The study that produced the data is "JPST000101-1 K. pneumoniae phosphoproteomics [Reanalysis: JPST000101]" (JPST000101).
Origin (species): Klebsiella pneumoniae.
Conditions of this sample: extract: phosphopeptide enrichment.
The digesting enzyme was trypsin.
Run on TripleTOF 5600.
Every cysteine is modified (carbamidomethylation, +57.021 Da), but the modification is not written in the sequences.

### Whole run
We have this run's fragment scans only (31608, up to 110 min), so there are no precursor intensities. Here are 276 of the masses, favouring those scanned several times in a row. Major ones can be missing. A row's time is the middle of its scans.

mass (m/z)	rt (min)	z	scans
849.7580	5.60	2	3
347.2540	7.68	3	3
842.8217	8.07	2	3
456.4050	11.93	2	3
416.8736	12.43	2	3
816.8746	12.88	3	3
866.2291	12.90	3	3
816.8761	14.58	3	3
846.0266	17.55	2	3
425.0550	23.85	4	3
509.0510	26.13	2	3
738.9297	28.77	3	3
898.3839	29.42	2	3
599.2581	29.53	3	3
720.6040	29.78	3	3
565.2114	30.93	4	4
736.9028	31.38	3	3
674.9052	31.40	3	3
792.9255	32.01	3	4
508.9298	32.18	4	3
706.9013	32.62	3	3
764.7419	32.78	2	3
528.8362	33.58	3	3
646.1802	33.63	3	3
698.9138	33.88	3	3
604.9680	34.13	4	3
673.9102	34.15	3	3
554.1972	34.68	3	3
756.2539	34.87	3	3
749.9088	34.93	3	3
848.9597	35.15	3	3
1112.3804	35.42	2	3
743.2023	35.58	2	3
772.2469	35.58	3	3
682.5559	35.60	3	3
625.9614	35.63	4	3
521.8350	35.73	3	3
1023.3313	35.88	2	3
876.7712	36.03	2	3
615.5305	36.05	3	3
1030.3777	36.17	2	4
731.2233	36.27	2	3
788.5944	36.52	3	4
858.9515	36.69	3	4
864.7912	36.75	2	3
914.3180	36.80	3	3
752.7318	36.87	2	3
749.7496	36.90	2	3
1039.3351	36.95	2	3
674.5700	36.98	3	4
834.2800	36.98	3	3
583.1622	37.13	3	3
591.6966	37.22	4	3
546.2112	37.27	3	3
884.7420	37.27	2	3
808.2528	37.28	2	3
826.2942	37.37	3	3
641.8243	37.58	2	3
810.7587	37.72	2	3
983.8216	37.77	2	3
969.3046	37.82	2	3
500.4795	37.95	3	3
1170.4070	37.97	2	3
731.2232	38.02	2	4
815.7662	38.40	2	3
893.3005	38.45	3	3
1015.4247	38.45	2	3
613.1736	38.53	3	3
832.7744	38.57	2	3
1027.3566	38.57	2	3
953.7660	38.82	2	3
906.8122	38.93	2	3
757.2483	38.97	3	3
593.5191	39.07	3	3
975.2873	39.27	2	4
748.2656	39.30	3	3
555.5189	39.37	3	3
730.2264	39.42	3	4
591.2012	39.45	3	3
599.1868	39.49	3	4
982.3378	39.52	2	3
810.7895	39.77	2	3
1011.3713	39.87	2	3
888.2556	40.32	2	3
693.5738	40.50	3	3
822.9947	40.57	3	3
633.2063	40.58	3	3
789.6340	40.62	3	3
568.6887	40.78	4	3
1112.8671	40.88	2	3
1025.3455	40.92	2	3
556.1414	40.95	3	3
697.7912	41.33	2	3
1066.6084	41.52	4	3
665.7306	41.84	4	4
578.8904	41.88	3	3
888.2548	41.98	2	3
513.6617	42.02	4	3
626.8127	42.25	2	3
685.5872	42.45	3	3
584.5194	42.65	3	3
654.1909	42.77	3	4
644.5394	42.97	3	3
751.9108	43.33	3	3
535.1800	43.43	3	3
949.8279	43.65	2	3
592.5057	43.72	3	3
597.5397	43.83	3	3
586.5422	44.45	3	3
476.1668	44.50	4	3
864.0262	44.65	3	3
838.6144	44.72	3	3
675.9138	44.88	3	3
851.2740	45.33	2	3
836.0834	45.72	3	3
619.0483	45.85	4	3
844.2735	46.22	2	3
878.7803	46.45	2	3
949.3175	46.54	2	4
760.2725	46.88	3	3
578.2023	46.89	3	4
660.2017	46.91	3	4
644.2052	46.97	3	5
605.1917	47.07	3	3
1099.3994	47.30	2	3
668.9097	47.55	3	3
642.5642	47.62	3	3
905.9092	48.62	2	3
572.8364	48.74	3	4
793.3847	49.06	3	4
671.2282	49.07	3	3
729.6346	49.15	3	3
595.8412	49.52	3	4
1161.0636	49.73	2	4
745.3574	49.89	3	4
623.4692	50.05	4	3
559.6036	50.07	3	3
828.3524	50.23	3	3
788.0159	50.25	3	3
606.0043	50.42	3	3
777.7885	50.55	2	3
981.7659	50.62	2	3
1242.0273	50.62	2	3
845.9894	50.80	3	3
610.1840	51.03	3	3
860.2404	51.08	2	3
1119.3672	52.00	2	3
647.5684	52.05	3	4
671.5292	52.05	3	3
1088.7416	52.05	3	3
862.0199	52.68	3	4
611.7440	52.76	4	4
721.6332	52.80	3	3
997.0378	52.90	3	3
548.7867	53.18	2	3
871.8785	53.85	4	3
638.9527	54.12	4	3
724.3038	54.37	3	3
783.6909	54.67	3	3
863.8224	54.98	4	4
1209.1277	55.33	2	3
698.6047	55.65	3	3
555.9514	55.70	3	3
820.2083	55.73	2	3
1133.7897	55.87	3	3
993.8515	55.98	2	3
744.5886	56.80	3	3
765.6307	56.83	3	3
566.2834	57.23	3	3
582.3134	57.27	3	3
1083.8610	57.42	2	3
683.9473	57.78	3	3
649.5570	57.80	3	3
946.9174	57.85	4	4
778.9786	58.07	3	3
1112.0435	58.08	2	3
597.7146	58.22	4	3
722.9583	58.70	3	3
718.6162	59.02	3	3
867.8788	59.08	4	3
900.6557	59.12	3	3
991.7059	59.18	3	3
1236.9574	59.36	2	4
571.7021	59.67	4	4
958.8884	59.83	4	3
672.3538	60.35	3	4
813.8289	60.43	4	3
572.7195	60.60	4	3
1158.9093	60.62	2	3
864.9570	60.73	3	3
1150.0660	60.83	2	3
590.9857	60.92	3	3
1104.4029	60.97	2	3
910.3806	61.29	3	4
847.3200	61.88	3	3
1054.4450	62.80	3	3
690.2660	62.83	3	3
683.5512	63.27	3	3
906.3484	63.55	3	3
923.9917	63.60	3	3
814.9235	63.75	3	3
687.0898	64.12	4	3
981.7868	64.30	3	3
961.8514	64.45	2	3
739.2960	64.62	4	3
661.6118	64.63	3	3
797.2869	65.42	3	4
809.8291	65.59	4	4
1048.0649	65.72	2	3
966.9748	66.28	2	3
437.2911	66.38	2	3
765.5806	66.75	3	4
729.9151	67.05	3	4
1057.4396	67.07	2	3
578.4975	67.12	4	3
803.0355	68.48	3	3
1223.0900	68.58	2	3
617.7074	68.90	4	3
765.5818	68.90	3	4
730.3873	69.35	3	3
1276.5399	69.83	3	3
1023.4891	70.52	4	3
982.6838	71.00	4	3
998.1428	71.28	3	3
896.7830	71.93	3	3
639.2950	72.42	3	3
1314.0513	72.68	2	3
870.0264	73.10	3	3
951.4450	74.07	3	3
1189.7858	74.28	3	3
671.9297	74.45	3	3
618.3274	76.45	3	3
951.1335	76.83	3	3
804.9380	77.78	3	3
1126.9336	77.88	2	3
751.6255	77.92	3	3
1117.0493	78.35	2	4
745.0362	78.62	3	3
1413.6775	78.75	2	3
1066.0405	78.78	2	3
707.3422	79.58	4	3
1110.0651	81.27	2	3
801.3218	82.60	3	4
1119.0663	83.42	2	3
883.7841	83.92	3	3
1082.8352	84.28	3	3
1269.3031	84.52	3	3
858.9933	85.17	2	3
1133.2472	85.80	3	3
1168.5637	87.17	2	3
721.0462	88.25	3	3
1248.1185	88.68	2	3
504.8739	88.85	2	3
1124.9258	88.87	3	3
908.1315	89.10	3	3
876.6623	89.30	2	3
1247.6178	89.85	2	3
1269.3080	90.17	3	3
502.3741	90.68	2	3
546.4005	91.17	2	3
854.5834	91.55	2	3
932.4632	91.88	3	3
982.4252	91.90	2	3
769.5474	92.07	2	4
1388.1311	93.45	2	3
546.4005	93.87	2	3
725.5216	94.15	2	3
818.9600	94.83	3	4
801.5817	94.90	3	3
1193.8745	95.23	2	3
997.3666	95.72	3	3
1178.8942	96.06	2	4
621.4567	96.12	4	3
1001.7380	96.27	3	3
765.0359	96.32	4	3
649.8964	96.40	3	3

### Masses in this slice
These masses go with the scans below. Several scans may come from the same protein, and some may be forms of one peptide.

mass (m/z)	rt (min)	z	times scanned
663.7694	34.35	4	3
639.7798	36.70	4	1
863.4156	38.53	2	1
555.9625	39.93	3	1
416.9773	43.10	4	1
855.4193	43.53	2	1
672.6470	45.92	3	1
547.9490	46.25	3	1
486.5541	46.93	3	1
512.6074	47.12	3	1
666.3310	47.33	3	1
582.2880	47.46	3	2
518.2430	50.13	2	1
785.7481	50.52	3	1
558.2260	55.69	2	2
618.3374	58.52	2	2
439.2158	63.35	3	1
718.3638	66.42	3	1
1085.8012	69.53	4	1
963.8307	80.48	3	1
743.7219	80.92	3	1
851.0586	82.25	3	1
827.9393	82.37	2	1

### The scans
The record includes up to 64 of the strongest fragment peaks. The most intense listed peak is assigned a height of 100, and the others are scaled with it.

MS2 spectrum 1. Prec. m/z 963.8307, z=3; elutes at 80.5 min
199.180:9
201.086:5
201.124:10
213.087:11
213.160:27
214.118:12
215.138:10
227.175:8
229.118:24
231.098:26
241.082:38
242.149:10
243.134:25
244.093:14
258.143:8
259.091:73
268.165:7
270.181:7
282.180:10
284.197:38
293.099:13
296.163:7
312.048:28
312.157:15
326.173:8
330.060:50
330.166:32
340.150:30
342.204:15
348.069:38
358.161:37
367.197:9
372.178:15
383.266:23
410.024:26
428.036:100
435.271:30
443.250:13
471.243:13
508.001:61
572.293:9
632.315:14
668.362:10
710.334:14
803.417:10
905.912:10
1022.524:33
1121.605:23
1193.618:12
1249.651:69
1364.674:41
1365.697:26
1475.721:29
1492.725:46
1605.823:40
Proposed sequence: EEVIEELTDLLIQDGAVTNKEDFIR, 90%
Protein: PTS sugar transporter subunit IIA (G4V31_21925, A0A9Q4UIQ8)
Peak annotations:
| m/z | ion |
|---|---|
| 199.180 | LL-CO internal |
| 201.124 | VT internal |
| 213.160 | VI internal |
| 215.138 | LT internal |
| 227.175 | LL internal |
| 229.118 | EV internal |
| 231.098 | a2 |
| 241.082 | b2-H2O |
| 242.149 | IQ internal |
| 243.134 | IE internal |
| 244.093 | QD internal |
| 258.143 | KE internal |
| 259.091 | b2 |
| 330.166 | a3 |
| 340.150 | b3-H2O |
| 342.204 | EVI internal |
| 358.161 | b3 |
| 372.178 | IEE internal |
| 435.271 | y3 |
| 443.250 | a4 |
| 471.243 | b4 |
| 803.417 | y14²⁺ |
| 1022.524 | y8 |
| 1121.605 | y9 |
| 1249.651 | y11 |
| 1364.674 | y12 |
| 1475.721 | y13-NH3 |
| 1492.725 | y13 |
| 1605.823 | y14 |

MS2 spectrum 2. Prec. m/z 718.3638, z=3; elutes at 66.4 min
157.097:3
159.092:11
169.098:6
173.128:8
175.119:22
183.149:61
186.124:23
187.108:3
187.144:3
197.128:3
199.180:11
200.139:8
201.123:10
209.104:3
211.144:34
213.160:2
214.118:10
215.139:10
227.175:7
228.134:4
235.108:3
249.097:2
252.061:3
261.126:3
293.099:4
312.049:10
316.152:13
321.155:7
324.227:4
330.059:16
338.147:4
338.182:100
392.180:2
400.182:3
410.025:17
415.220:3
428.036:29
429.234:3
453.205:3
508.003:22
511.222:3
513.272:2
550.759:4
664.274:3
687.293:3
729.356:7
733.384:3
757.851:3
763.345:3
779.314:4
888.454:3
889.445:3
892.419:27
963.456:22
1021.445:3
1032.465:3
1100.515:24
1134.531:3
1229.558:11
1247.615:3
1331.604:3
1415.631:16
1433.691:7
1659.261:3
Proposed sequence: PLLTVDVWEHAYYIDYR, 99%
Protein: Superoxide dismutase (sodB, A0A331XQB6)
Peak annotations:
| m/z | ion |
|---|---|
| 159.092 | immonium W |
| 173.128 | TV-CO internal |
| 175.119 | y1 |
| 183.149 | a2 |
| 187.144 | LT-CO internal |
| 197.128 | LT-H2O internal |
| 199.180 | LL-CO internal |
| 201.123 | TV internal |
| 209.104 | HA internal |
| 211.144 | b2 |
| 215.139 | LT internal |
| 227.175 | LL internal |
| 235.108 | AY internal |
| 316.152 | TVD internal |
| 321.155 | y2-NH3 |
| 324.227 | b3 |
| 338.147 | EHA internal |
| 338.182 | y2 |
| 392.180 | YID internal |
| 415.220 | TVDV internal |
| 429.234 | LTVD internal |
| 453.205 | y3 |
| 550.759 | y8²⁺ |
| 729.356 | y5 |
| 757.851 | y11²⁺ |
| 892.419 | y6 |
| 963.456 | y7 |
| 1100.515 | y8 |
| 1229.558 | y9 |
| 1415.631 | y10 |

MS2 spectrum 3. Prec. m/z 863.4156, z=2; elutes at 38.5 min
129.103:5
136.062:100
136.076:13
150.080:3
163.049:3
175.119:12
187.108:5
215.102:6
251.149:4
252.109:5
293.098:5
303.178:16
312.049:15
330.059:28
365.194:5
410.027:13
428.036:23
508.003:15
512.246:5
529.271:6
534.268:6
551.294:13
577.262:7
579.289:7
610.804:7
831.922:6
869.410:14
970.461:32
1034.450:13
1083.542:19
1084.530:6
Proposed sequence: DVINHLTGEAM(ox)PEQR, 90%
Protein: Glyoxalase (elbB, A0A486UXD9)
Peak annotations:
| m/z | ion |
|---|---|
| 175.119 | y1 |
| 187.108 | a2 |
| 215.102 | b2 |
| 303.178 | y2 |
| 512.246 | y4-NH3 |
| 529.271 | y4 |
| 551.294 | a5 |
| 579.289 | b5 |
| 869.410 | y8-CH4SO |
| 970.461 | y9-CH4SO |
| 1034.450 | y9 |
| 1083.542 | y10-CH4SO |

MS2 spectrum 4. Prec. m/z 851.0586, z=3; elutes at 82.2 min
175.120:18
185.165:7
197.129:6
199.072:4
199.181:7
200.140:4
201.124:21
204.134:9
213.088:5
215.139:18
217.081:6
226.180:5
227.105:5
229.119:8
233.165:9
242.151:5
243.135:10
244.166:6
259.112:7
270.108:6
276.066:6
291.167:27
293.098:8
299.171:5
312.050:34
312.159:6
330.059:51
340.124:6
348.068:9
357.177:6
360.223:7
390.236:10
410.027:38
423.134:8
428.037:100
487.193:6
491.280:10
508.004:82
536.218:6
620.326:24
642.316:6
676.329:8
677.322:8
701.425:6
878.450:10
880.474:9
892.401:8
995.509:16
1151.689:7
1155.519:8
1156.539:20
Proposed sequence: IGIDDQDSYEFLCDFIETVSGK, 90%
Protein: tRNA-dihydrouridine(20/20a) synthase (dus_1, A0A2X3D981)
Peak annotations:
| m/z | ion |
|---|---|
| 204.134 | y2 |
| 291.167 | y3 |
| 390.236 | y4 |
| 491.280 | y5 |
| 620.326 | y6 |
| 642.316 | b6 |
| 880.474 | y8 |
| 995.509 | y9 |
| 1155.519 | y10 |

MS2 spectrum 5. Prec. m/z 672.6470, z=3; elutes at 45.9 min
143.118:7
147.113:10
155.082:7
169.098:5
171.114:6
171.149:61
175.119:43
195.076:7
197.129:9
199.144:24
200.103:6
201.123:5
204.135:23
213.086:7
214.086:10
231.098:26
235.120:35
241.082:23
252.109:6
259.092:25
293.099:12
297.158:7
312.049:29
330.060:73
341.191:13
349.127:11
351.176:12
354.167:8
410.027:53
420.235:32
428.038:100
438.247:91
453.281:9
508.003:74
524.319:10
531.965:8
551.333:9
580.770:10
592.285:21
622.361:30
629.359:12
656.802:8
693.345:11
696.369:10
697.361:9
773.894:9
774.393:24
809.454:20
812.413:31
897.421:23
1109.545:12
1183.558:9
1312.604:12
Proposed sequence: EELGS(ph)TGFENHIAIPHGK, 65%; or EELGST(ph)GFENHIAIPHGK, 25%
Same sequence; the site is what is uncertain.
Protein: PTS sugar transporter subunit IIA (G4V31_21925, A0A9Q4UIQ8)
Peak annotations for the leading candidate:
| m/z | ion |
|---|---|
| 147.113 | y1 |
| 204.135 | y2 |
| 231.098 | a2 |
| 241.082 | b2-H2O |
| 259.092 | b2 |
| 341.191 | y3 |
| 354.167 | b3-H2O |
| 420.235 | y4-H2O |
| 438.247 | y4 |
| 551.333 | y5 |
| 622.361 | y6 |
| 773.894 | y15-H3PO4²⁺ |

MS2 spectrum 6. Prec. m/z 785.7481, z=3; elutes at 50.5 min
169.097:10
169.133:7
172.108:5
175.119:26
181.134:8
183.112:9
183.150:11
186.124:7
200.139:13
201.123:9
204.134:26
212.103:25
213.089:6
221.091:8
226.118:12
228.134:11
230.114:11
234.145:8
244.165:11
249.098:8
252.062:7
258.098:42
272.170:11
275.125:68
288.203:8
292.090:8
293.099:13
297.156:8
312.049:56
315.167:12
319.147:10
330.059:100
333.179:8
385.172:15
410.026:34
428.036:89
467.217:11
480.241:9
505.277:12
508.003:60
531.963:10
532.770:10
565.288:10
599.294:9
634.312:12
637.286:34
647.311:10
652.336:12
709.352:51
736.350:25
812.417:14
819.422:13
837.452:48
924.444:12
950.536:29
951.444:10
Proposed sequence: HHQAYVTNLNNLIKGTAFEGK, 99%
Protein: Superoxide dismutase (sodB, A0A331XQB6)
Peak annotations:
| m/z | ion |
|---|---|
| 186.124 | y2-H2O |
| 204.134 | y2 |
| 212.103 | GTA-H2O internal |
| 230.114 | GTA internal |
| 275.125 | b2 |
| 315.167 | y3-H2O |
| 319.147 | b5²⁺ |
| 333.179 | y3 |
| 385.172 | b3-H2O |
| 467.217 | b8-H2O²⁺ |
| 480.241 | y4 |
| 532.770 | b9²⁺ |
| 634.312 | y6-H2O |
| 637.286 | b5 |
| 652.336 | y6 |
| 709.352 | y7 |
| 736.350 | b6 |
| 819.422 | y8-H2O |
| 837.452 | y8 |
| 950.536 | y9 |
| 951.444 | b8 |

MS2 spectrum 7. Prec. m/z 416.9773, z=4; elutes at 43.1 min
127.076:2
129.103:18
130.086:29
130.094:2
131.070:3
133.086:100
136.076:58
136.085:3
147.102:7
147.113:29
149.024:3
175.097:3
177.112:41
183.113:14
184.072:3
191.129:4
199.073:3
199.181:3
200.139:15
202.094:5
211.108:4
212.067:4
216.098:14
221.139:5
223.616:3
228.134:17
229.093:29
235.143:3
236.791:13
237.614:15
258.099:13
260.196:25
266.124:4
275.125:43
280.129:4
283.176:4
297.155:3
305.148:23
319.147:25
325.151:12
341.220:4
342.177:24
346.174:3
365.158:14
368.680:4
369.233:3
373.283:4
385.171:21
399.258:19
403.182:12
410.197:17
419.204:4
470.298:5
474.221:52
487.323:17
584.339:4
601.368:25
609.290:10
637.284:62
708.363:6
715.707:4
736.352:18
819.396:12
Against scan 6, the neutral mass is about 690.34 Da lighter. The peaks in common include scan 6's b2, b5, b5²⁺ and b6. Moved by the same mass: scan 6's y8 to 147.113 (y1 here), y9 to 260.196 (y2 here).
Proposed sequence: HHQAYVTNLNNLIK, 99%
Protein: Superoxide dismutase (sodB, A0A331XQB6)
Peak annotations:
| m/z | ion |
|---|---|
| 129.103 | y1-H2O |
| 130.086 | y1-NH3 |
| 136.076 | immonium Y |
| 147.113 | y1 |
| 200.139 | NL-CO internal |
| 202.094 | b3²⁺ |
| 216.098 | TN internal |
| 228.134 | NL internal |
| 229.093 | NN internal |
| 237.614 | b4²⁺ |
| 260.196 | y2 |
| 266.124 | HQ internal |
| 275.125 | b2 |
| 319.147 | b5²⁺ |
| 341.220 | NLI internal |
| 342.177 | NLN internal |
| 368.680 | b6²⁺ |
| 373.283 | y3 |
| 385.171 | b3-H2O |
| 403.182 | b3 |
| 410.197 | b7-H2O²⁺ |
| 419.204 | b7²⁺ |
| 470.298 | y4-NH3 |
| 474.221 | b4 |
| 487.323 | y4 |
| 584.339 | y5-NH3 |
| 601.368 | y5 |
| 609.290 | a5 |
| 637.284 | b5 |
| 736.352 | b6 |
| 819.396 | b7-H2O |

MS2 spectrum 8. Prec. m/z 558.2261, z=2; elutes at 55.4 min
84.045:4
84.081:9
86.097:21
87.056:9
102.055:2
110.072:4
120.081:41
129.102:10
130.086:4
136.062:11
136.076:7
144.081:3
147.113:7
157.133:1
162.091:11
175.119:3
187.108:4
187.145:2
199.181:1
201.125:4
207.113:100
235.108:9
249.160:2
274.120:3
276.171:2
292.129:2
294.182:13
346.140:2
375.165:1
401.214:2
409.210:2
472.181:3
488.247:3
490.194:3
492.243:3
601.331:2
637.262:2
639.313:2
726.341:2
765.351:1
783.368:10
Proposed sequence: SFGS(ph)FTDFK, 50%; or SFGSFT(ph)DFK, 50%
Same sequence; the site is what is uncertain.
Protein: Superoxide dismutase (sodB, A0A331XQB6)
Peak annotations for the leading candidate:
| m/z | ion |
|---|---|
| 84.081 | immonium K-NH3 |
| 120.081 | immonium F |
| 129.102 | y1-H2O |
| 130.086 | y1-NH3 |
| 147.113 | y1 |
| 207.113 | a2 |
| 235.108 | b2 |
| 274.120 | b3-H2O |
| 276.171 | y2-H2O |
| 292.129 | b3 |
| 294.182 | y2 |
| 409.210 | y3 |
| 492.243 | y4-H2O |
| 639.313 | y5-H2O |
| 726.341 | y6-H3PO4 |
| 783.368 | y7-H3PO4 |

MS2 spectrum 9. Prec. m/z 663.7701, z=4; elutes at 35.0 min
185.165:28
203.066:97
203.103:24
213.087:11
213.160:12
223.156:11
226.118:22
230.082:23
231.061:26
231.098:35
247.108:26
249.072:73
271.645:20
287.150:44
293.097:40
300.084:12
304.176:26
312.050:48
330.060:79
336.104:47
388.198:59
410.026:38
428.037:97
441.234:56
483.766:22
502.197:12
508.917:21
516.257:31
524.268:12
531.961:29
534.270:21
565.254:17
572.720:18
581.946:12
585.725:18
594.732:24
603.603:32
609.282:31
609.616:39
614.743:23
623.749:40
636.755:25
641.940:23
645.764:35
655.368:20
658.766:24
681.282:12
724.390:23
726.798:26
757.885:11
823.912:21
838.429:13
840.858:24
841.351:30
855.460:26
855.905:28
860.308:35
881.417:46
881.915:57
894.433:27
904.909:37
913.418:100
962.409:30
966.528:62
Proposed sequence: RFHTLS(ph)GGKPQM(ox)EGADDYTESDD, 95%
Protein: Macrodomain Ori protein (yifE, A6TGF3)
Peak annotations:
| m/z | ion |
|---|---|
| 231.061 | y2-H2O |
| 249.072 | y2 |
| 271.645 | b4²⁺ |
| 287.150 | b2-NH3 |
| 304.176 | b2 |
| 336.104 | y3 |
| 441.234 | b3 |
| 483.766 | b9-H3PO4²⁺ |
| 502.197 | PQM(ox)E internal |
| 524.268 | b4-H2O |
| 565.254 | b15³⁺ |
| 603.603 | b16³⁺ |
| 641.940 | b17³⁺ |
| 655.368 | b5 |
| 724.390 | b6-H3PO4 |
| 838.429 | b8-H3PO4 |
| 855.905 | b16-H3PO4²⁺ |
| 913.418 | b17-H3PO4²⁺ |
| 962.409 | b17²⁺ |
| 966.528 | b9-H3PO4 |

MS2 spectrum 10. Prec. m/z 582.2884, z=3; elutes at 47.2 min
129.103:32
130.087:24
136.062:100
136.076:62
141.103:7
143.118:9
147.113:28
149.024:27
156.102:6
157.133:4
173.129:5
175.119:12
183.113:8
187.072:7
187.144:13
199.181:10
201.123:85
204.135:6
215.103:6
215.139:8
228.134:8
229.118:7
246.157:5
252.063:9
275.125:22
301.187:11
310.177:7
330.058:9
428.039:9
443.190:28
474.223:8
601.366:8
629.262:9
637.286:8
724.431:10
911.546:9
Compared with scan 7, this peptide measures about 79.96 Da heavier. Shared peaks include that scan's b2, b4, b5, y1 and y5.
Proposed sequence: HHQAYVT(ph)NLNNLIK, 85%; or HHQAY(ph)VTNLNNLIK, 10%
Same sequence; the site is what is uncertain.
Protein: Superoxide dismutase (sodB, A0A331XQB6)
Peak annotations for the leading candidate:
| m/z | ion |
|---|---|
| 129.103 | y1-H2O |
| 130.087 | y1-NH3 |
| 136.076 | immonium Y |
| 147.113 | y1 |
| 187.144 | y3²⁺ |
| 275.125 | b2 |
| 301.187 | y5²⁺ |
| 474.223 | b4 |
| 601.366 | y5 |
| 637.286 | b5 |

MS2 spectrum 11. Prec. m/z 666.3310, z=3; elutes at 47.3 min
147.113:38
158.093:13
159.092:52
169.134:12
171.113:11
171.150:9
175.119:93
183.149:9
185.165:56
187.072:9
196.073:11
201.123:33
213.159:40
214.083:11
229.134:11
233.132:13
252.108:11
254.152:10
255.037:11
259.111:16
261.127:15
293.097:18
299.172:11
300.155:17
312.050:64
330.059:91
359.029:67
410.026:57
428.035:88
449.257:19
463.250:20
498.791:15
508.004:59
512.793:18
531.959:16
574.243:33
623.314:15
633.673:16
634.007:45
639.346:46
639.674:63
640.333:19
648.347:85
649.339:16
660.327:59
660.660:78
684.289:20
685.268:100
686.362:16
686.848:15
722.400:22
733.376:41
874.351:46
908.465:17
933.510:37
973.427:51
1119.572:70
Proposed sequence: ERRPLSWVVGDQGVY(ph)R, 90%
Protein: NADH-quinone oxidoreductase subunit B (nuoB, A6TBX3)
Peak annotations:
| m/z | ion |
|---|---|
| 158.093 | y1-NH3 |
| 159.092 | immonium W |
| 175.119 | y1 |
| 259.111 | y3²⁺ |
| 463.250 | b7²⁺ |
| 512.793 | b8²⁺ |
| 574.243 | y4 |
| 623.314 | y15³⁺ |
| 633.673 | precursor-H3PO4³⁺ |
| 639.346 | b11-H2O²⁺ |
| 648.347 | b11²⁺ |
| 660.327 | precursor-H2O³⁺ |
| 660.660 | precursor-NH3³⁺ |
| 685.268 | y5-NH3 |
| 722.400 | b6-NH3 |
| 874.351 | y7 |
| 908.465 | b7-NH3 |
| 973.427 | y8 |

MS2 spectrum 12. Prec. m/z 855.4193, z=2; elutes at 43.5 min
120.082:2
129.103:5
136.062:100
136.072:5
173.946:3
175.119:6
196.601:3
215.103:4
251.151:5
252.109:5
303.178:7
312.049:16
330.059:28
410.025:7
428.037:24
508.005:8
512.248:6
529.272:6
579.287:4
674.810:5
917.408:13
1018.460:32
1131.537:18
Relative to scan 3, the neutral mass is about 15.99 Da lighter. Recurring here: scan 3's b2, b5, y1, y2 and y4. Shifted by that mass: that scan's y9 to 1018.460.
Proposed sequence: DVINHLTGEAMPEQR, 99%
Protein: Glyoxalase (elbB, A0A486UXD9)
Peak annotations:
| m/z | ion |
|---|---|
| 175.119 | y1 |
| 215.103 | b2 |
| 303.178 | y2 |
| 512.248 | y4-NH3 |
| 529.272 | y4 |
| 579.287 | b5 |
| 917.408 | y8 |
| 1018.460 | y9 |
| 1131.537 | y10 |

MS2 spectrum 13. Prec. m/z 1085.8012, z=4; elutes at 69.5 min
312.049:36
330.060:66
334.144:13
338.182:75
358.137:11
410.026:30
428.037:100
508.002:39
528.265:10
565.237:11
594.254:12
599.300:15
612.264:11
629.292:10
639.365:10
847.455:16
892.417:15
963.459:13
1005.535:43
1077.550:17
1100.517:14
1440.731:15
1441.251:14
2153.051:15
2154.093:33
Proposed sequence: NADGSLAIVSTSNAGTPLTTDAKPLLTVDVWEHAYYIDYR at M+2, 55%; or something unlisted, 45%
Protein: Superoxide dismutase (sodB, A0A331XQB6), if the peptide is right
Peak annotations:
| m/z | ion |
|---|---|
| 338.182 | y2 |
| 358.137 | b4 |
| 528.265 | PLTTD internal |
| 599.300 | PLTTDA internal |
| 612.264 | b7-NH3 |
| 629.292 | b7 |
| 892.417 | y6 |
| 963.459 | y7 |
| 1100.517 | y8 |
| 2153.051 | y17 |

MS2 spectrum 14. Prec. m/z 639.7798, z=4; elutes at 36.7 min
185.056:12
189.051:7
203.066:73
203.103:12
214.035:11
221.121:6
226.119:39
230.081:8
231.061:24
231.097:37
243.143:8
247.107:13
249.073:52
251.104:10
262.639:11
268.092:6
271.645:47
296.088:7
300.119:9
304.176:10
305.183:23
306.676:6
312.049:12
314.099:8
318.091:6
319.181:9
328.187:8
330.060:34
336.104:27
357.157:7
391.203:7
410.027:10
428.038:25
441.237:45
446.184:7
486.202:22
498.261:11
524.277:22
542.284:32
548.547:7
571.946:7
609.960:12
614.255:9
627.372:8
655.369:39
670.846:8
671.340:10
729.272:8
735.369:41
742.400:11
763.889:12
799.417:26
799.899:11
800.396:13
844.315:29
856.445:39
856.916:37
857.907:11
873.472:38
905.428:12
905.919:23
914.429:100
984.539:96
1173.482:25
Against scan 9, this peptide measures about 95.96 Da lighter. Shared peaks include that scan's b2, b3, b4²⁺, b5, y2 and y3. Moved by the same mass, divided by the ion's charge: scan 9's b17²⁺ to 914.429, b17³⁺ to 609.960.
Proposed sequence: RFHTLSGGKPQMEGADDYTESDD, 99%
Protein: Macrodomain Ori protein (yifE, A6TGF3)
Peak annotations:
| m/z | ion |
|---|---|
| 185.056 | SD-H2O internal |
| 203.066 | SD internal |
| 203.103 | TE-CO internal |
| 221.121 | b3²⁺ |
| 226.119 | PQ internal |
| 231.061 | y2-H2O |
| 231.097 | TE internal |
| 243.143 | GGK internal |
| 249.073 | y2 |
| 262.639 | b4-H2O²⁺ |
| 271.645 | b4²⁺ |
| 304.176 | b2 |
| 318.091 | y3-H2O |
| 319.181 | b5-H2O²⁺ |
| 328.187 | b5²⁺ |
| 336.104 | y3 |
| 357.157 | PQM internal |
| 391.203 | b7-H2O²⁺ |
| 441.237 | b3 |
| 486.202 | PQME internal |
| 524.277 | b4-H2O |
| 542.284 | b4 |
| 609.960 | b17³⁺ |
| 627.372 | a5 |
| 655.369 | b5 |
| 670.846 | b12²⁺ |
| 735.369 | b13²⁺ |
| 742.400 | b6 |
| 763.889 | b14²⁺ |
| 799.417 | b7 |
| 856.445 | b8 |
| 856.916 | b16²⁺ |
| 905.428 | b17-H2O²⁺ |
| 905.919 | b17-NH3²⁺ |
| 914.429 | b17²⁺ |
| 984.539 | b9 |

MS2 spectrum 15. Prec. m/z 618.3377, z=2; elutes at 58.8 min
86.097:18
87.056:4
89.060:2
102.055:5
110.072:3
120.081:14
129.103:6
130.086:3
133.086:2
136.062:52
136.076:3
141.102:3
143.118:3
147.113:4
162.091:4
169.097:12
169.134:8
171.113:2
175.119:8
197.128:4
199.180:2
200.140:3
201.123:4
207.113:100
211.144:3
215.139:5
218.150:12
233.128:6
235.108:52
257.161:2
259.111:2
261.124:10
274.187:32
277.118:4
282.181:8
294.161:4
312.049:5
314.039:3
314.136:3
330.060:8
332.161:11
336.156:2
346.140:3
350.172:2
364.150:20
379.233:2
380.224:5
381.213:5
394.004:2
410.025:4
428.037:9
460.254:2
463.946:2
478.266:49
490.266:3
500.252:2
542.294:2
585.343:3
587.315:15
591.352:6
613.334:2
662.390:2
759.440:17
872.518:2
Proposed sequence: SFELPALPYAK, 99%
Protein: Superoxide dismutase (sodB, A0A331XQB6)
Peak annotations:
| m/z | ion |
|---|---|
| 86.097 | immonium L/I |
| 102.055 | immonium E |
| 120.081 | immonium F |
| 129.103 | y1-H2O |
| 130.086 | y1-NH3 |
| 136.076 | immonium Y |
| 141.102 | PA-CO internal |
| 147.113 | y1 |
| 169.097 | PA internal |
| 200.140 | y2-H2O |
| 201.123 | y2-NH3 |
| 207.113 | a2 |
| 211.144 | LP internal |
| 218.150 | y2 |
| 233.128 | PY-CO internal |
| 235.108 | b2 |
| 261.124 | PY internal |
| 277.118 | FE internal |
| 282.181 | LPA internal |
| 332.161 | PYA internal |
| 336.156 | a3 |
| 346.140 | b3-H2O |
| 364.150 | b3 |
| 379.233 | PALP internal |
| 380.224 | y7²⁺ |
| 381.213 | y3 |
| 460.254 | y4-H2O |
| 478.266 | y4 |
| 542.294 | PALPY internal |
| 591.352 | y5 |
| 613.334 | PALPYA internal |
| 662.390 | y6 |
| 759.440 | y7 |
| 872.518 | y8 |

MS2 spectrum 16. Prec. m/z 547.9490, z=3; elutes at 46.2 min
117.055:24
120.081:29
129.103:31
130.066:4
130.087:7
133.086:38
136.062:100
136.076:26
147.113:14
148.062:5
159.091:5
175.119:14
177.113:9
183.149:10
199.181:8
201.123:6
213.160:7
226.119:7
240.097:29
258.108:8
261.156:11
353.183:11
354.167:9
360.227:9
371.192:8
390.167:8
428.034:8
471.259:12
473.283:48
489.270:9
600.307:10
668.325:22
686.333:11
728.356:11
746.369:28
Proposed sequence: QEIVTDPLEQEVNK, 99%
Protein: NADH-quinone oxidoreductase subunit B (nuoB, A6TBX3)
Peak annotations:
| m/z | ion |
|---|---|
| 129.103 | y1-H2O |
| 130.087 | y1-NH3 |
| 147.113 | y1 |
| 240.097 | b2-H2O |
| 258.108 | b2 |
| 261.156 | y2 |
| 353.183 | b3-H2O |
| 354.167 | b3-NH3 |
| 360.227 | y3 |
| 371.192 | b3 |
| 471.259 | y4-H2O |
| 489.270 | y4 |
| 600.307 | y5-NH3 |
| 668.325 | b6-H2O |
| 686.333 | b6 |
| 728.356 | y6-H2O |
| 746.369 | y6 |

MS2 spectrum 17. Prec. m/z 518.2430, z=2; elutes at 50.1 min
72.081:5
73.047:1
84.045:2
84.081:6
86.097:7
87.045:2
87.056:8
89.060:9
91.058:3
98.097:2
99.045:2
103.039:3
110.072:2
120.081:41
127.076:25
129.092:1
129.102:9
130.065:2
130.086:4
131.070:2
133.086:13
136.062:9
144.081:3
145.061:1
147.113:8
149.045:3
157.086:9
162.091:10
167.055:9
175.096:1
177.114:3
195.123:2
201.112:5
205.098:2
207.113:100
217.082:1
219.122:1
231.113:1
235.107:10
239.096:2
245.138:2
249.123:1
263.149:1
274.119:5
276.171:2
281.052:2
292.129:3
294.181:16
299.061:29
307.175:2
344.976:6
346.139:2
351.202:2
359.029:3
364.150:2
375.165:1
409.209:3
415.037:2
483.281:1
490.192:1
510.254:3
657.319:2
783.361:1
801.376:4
Proposed sequence: SFGSFTDFK, 99%
Protein: Superoxide dismutase (sodB, A0A331XQB6)
Peak annotations:
| m/z | ion |
|---|---|
| 84.081 | immonium K-NH3 |
| 120.081 | immonium F |
| 129.102 | y1-H2O |
| 130.086 | y1-NH3 |
| 145.061 | GS internal |
| 147.113 | y1 |
| 205.098 | FG internal |
| 207.113 | a2 |
| 217.082 | TD internal |
| 231.113 | FT-H2O internal |
| 235.107 | b2 |
| 249.123 | FT internal |
| 274.119 | b3-H2O |
| 276.171 | y2-H2O |
| 292.129 | b3 |
| 294.181 | y2 |
| 346.139 | FTD-H2O internal |
| 364.150 | FTD internal |
| 409.209 | y3 |
| 510.254 | y4 |
| 657.319 | y5 |
| 783.361 | y7-H2O |
| 801.376 | y7 |

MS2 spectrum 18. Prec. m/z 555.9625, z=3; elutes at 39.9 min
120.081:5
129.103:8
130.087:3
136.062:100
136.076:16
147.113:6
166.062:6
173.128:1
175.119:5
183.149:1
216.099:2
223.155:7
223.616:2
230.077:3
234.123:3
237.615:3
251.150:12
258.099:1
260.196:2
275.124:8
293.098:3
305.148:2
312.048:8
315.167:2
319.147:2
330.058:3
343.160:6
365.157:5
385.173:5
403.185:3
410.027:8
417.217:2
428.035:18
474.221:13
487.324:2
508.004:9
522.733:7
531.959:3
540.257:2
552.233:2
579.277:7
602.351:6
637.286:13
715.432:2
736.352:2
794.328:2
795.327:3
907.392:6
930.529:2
Relative to scan 7, the neutral mass is about 0.99 Da heavier. Shared peaks include scan 7's b4, b4²⁺, b5, b5²⁺, b6, y1, y2 and y4. Shifted by that mass: that scan's y5 to 602.351.
Proposed sequence: HHQAYVTNLN(deam)NLIK, 95%; or HHQAYVTNLNN(deam)LIK, 5%
Same sequence; the site is what is uncertain.
Protein: Superoxide dismutase (sodB, A0A331XQB6)
Peak annotations for the leading candidate:
| m/z | ion |
|---|---|
| 129.103 | y1-H2O |
| 130.087 | y1-NH3 |
| 136.076 | immonium Y |
| 147.113 | y1 |
| 237.615 | b4²⁺ |
| 260.196 | y2 |
| 275.124 | b2 |
| 315.167 | VTN internal |
| 319.147 | b5²⁺ |
| 343.160 | NLN(deam) internal |
| 385.173 | b3-H2O |
| 403.185 | b3 |
| 474.221 | b4 |
| 487.324 | y4 |
| 602.351 | y5 |
| 637.286 | b5 |
| 715.432 | y6 |
| 736.352 | b6 |
| 930.529 | y8 |

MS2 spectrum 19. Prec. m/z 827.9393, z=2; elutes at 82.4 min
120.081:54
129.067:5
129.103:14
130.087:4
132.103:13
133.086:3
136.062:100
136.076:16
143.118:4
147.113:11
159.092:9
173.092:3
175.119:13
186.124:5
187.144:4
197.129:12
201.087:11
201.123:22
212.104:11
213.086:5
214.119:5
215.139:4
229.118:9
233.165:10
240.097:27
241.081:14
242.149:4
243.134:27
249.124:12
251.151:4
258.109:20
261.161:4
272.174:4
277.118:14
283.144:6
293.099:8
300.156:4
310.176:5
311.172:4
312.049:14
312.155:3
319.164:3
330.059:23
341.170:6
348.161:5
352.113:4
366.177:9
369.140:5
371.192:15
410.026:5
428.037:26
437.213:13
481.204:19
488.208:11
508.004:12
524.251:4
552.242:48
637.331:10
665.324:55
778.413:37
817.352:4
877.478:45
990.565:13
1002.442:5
Proposed sequence: DLHDAILVLFEQEL, 99%
Protein: Arginine repressor (argR, A6TEQ4)
Peak annotations:
| m/z | ion |
|---|---|
| 120.081 | immonium F |
| 132.103 | y1 |
| 201.123 | a2 |
| 229.118 | b2 |
| 233.165 | LF-CO internal |
| 240.097 | EQ-H2O internal |
| 243.134 | y2-H2O |
| 249.124 | FE-CO internal |
| 251.151 | LH internal |
| 258.109 | EQ internal |
| 261.161 | LF internal |
| 277.118 | FE internal |
| 300.156 | DAI internal |
| 366.177 | b3 |
| 371.192 | y3-H2O |
| 437.213 | LHDA internal |
| 481.204 | b4 |
| 552.242 | b5 |
| 637.331 | a6 |
| 665.324 | b6 |
| 778.413 | b7 |
| 877.478 | b8 |
| 990.565 | b9 |

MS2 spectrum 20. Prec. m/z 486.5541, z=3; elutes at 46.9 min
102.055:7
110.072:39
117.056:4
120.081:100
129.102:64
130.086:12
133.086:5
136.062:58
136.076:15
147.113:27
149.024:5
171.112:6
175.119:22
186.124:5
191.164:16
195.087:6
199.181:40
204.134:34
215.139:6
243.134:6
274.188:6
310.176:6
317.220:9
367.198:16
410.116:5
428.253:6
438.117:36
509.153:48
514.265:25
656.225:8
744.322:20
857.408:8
Proposed sequence: HGY(ph)AFNELELGK, 99%
Protein: Macrodomain Ori protein (yifE, A6TGF3)
Peak annotations:
| m/z | ion |
|---|---|
| 102.055 | immonium E |
| 110.072 | immonium H |
| 120.081 | immonium F |
| 129.102 | y1-H2O |
| 130.086 | y1-NH3 |
| 136.076 | immonium Y |
| 147.113 | y1 |
| 171.112 | LG internal |
| 186.124 | y2-H2O |
| 195.087 | b2 |
| 204.134 | y2 |
| 215.139 | EL-CO internal |
| 243.134 | EL internal |
| 317.220 | y3 |
| 428.253 | y4-H2O |
| 438.117 | b3 |
| 509.153 | b4 |
| 656.225 | b5 |

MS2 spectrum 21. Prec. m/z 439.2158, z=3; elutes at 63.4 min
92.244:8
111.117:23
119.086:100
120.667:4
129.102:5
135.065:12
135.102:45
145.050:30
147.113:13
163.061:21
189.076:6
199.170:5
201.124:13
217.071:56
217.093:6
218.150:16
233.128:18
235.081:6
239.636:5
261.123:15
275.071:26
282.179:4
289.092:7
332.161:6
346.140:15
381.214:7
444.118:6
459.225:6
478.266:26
Against scan 15, this peptide measures about 79.96 Da heavier. Shared peaks include that scan's y1, y2, y3 and y4. Moved by the same mass: scan 15's b3 to 444.118.
Proposed sequence: S(ph)FELPALPYAK, 99%
Protein: Superoxide dismutase (sodB, A0A331XQB6)
Peak annotations:
| m/z | ion |
|---|---|
| 129.102 | y1-H2O |
| 147.113 | y1 |
| 201.124 | y2-NH3 |
| 218.150 | y2 |
| 239.636 | y4²⁺ |
| 332.161 | PYA internal |
| 346.140 | b3-H3PO4 |
| 381.214 | y3 |
| 444.118 | b3 |
| 459.225 | b4-H3PO4 |
| 478.266 | y4 |

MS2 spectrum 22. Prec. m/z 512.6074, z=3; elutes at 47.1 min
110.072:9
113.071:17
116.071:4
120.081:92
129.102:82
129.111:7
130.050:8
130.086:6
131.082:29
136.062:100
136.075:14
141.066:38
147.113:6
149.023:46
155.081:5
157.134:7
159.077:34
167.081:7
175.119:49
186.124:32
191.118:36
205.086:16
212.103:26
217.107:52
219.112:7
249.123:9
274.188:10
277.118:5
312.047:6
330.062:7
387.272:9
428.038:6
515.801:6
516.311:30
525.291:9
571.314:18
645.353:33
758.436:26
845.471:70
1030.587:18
Proposed sequence: GTAFEGKSLEEIVR, 99%
Protein: Superoxide dismutase (sodB, A0A331XQB6)
Peak annotations:
| m/z | ion |
|---|---|
| 120.081 | immonium F |
| 131.082 | a2 |
| 141.066 | b2-H2O |
| 159.077 | b2 |
| 175.119 | y1 |
| 186.124 | GK internal |
| 191.118 | AF-CO internal |
| 212.103 | b3-H2O |
| 219.112 | AF internal |
| 249.123 | FE-CO internal |
| 274.188 | y2 |
| 277.118 | FE internal |
| 387.272 | y3 |
| 515.801 | y9²⁺ |
| 516.311 | y4 |
| 571.314 | y10-H2O²⁺ |
| 645.353 | y5 |
| 758.436 | y6 |
| 845.471 | y7 |
| 1030.587 | y9 |

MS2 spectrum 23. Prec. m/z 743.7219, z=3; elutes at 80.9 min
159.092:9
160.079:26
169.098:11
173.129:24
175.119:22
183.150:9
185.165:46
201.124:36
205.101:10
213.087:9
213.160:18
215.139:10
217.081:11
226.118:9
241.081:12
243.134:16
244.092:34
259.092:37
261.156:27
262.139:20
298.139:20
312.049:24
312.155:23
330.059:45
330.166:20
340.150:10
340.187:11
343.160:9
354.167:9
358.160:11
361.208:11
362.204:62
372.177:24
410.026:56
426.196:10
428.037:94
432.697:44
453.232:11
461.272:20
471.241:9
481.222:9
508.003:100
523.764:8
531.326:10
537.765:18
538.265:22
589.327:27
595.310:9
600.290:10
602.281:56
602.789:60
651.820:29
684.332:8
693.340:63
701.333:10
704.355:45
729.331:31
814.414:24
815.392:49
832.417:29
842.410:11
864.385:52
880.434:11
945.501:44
Relative to scan 1, the neutral mass is about 660.33 Da lighter. The peaks in common include scan 1's b2, b3 and b4. Moved by the same mass: that scan's y8 to 362.204 (y3 here), y9 to 461.272 (y4 here), y11 to 589.327 (y6 here), y12 to 704.355 (y7 here), y13 to 832.417 (y8 here).
Proposed sequence: EEVIEELTDLLIQDGAVTNK, 99%
Protein: PTS sugar transporter subunit IIA (G4V31_21925, A0A9Q4UIQ8)
Peak annotations:
| m/z | ion |
|---|---|
| 241.081 | b2-H2O |
| 244.092 | DGA internal |
| 259.092 | b2 |
| 261.156 | y2 |
| 330.166 | a3 |
| 340.150 | b3-H2O |
| 343.160 | DGAV internal |
| 354.167 | IEE-H2O internal |
| 358.160 | b3 |
| 362.204 | y3 |
| 372.177 | IEE internal |
| 453.232 | b4-H2O |
| 461.272 | y4 |
| 471.241 | b4 |
| 589.327 | y6 |
| 600.290 | b5 |
| 701.333 | a6 |
| 704.355 | y7 |
| 729.331 | b6 |
| 814.414 | y8-H2O |
| 815.392 | y8-NH3 |
| 832.417 | y8 |
| 842.410 | b7 |
| 945.501 | y9 |

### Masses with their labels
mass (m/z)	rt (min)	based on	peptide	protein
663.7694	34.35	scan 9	RFHTLS(ph)GGKPQM(ox)EGADDYTESDD	yifE
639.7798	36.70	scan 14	RFHTLSGGKPQMEGADDYTESDD	yifE
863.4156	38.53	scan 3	DVINHLTGEAM(ox)PEQR	elbB
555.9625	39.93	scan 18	HHQAYVTNLN(deam)NLIK (site uncertain)	sodB
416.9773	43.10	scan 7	HHQAYVTNLNNLIK	sodB
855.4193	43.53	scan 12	DVINHLTGEAMPEQR	elbB
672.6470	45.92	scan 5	EELGS(ph)TGFENHIAIPHGK (site uncertain)	PTS sugar transporter subunit IIA (A0A9Q4UIQ8)
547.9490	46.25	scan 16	QEIVTDPLEQEVNK	nuoB
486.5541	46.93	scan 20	HGY(ph)AFNELELGK	yifE
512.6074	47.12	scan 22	GTAFEGKSLEEIVR	sodB
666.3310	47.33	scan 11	ERRPLSWVVGDQGVY(ph)R	nuoB
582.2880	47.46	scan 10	HHQAYVT(ph)NLNNLIK (site uncertain)	sodB
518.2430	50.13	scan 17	SFGSFTDFK	sodB
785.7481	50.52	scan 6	HHQAYVTNLNNLIKGTAFEGK	sodB
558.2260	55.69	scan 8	SFGS(ph)FTDFK (site uncertain)	sodB
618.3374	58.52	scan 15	SFELPALPYAK	sodB
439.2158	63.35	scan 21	S(ph)FELPALPYAK	sodB
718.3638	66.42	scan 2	PLLTVDVWEHAYYIDYR	sodB
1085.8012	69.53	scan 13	NADGSLAIVSTSNAGTPLTTDAKPLLTVDVWEHAYYIDYR at M+2 (uncertain)	sodB, if the peptide is right
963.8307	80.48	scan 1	EEVIEELTDLLIQDGAVTNKEDFIR	PTS sugar transporter subunit IIA (A0A9Q4UIQ8)
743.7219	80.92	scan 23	EEVIEELTDLLIQDGAVTNK	PTS sugar transporter subunit IIA (A0A9Q4UIQ8)
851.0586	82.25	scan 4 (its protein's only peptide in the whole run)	IGIDDQDSYEFLCDFIETVSGK	tRNA-dihydrouridine(20/20a) synthase (A0A2X3D981) (rests on one peptide)
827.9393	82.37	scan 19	DLHDAILVLFEQEL	argR

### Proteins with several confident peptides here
- Scans 1, 5 and 23: 3 peptides of PTS sugar transporter subunit IIA (G4V31_21925, A0A9Q4UIQ8). These scans cover residues 22-46 and 52-69 of its 156 residues.
- Scans 2, 6, 7, 8, 10, 15, 17, 18, 21 and 22: 6 peptides of Superoxide dismutase (sodB, A0A331XQB6). These scans cover residues 2-12, 31-58, 100-108 and 152-168 of its 193 residues. Scan 13 may belong here too.
- Scans 9, 14 and 20: 2 peptides of Macrodomain Ori protein (yifE, A6TGF3). These scans cover residues 38-49 and 90-112 of its 112 residues.
- Scans 11 and 16: 2 peptides of NADH-quinone oxidoreductase subunit B (nuoB, A6TBX3). These scans cover residues 22-35 and 183-198 of its 224 residues.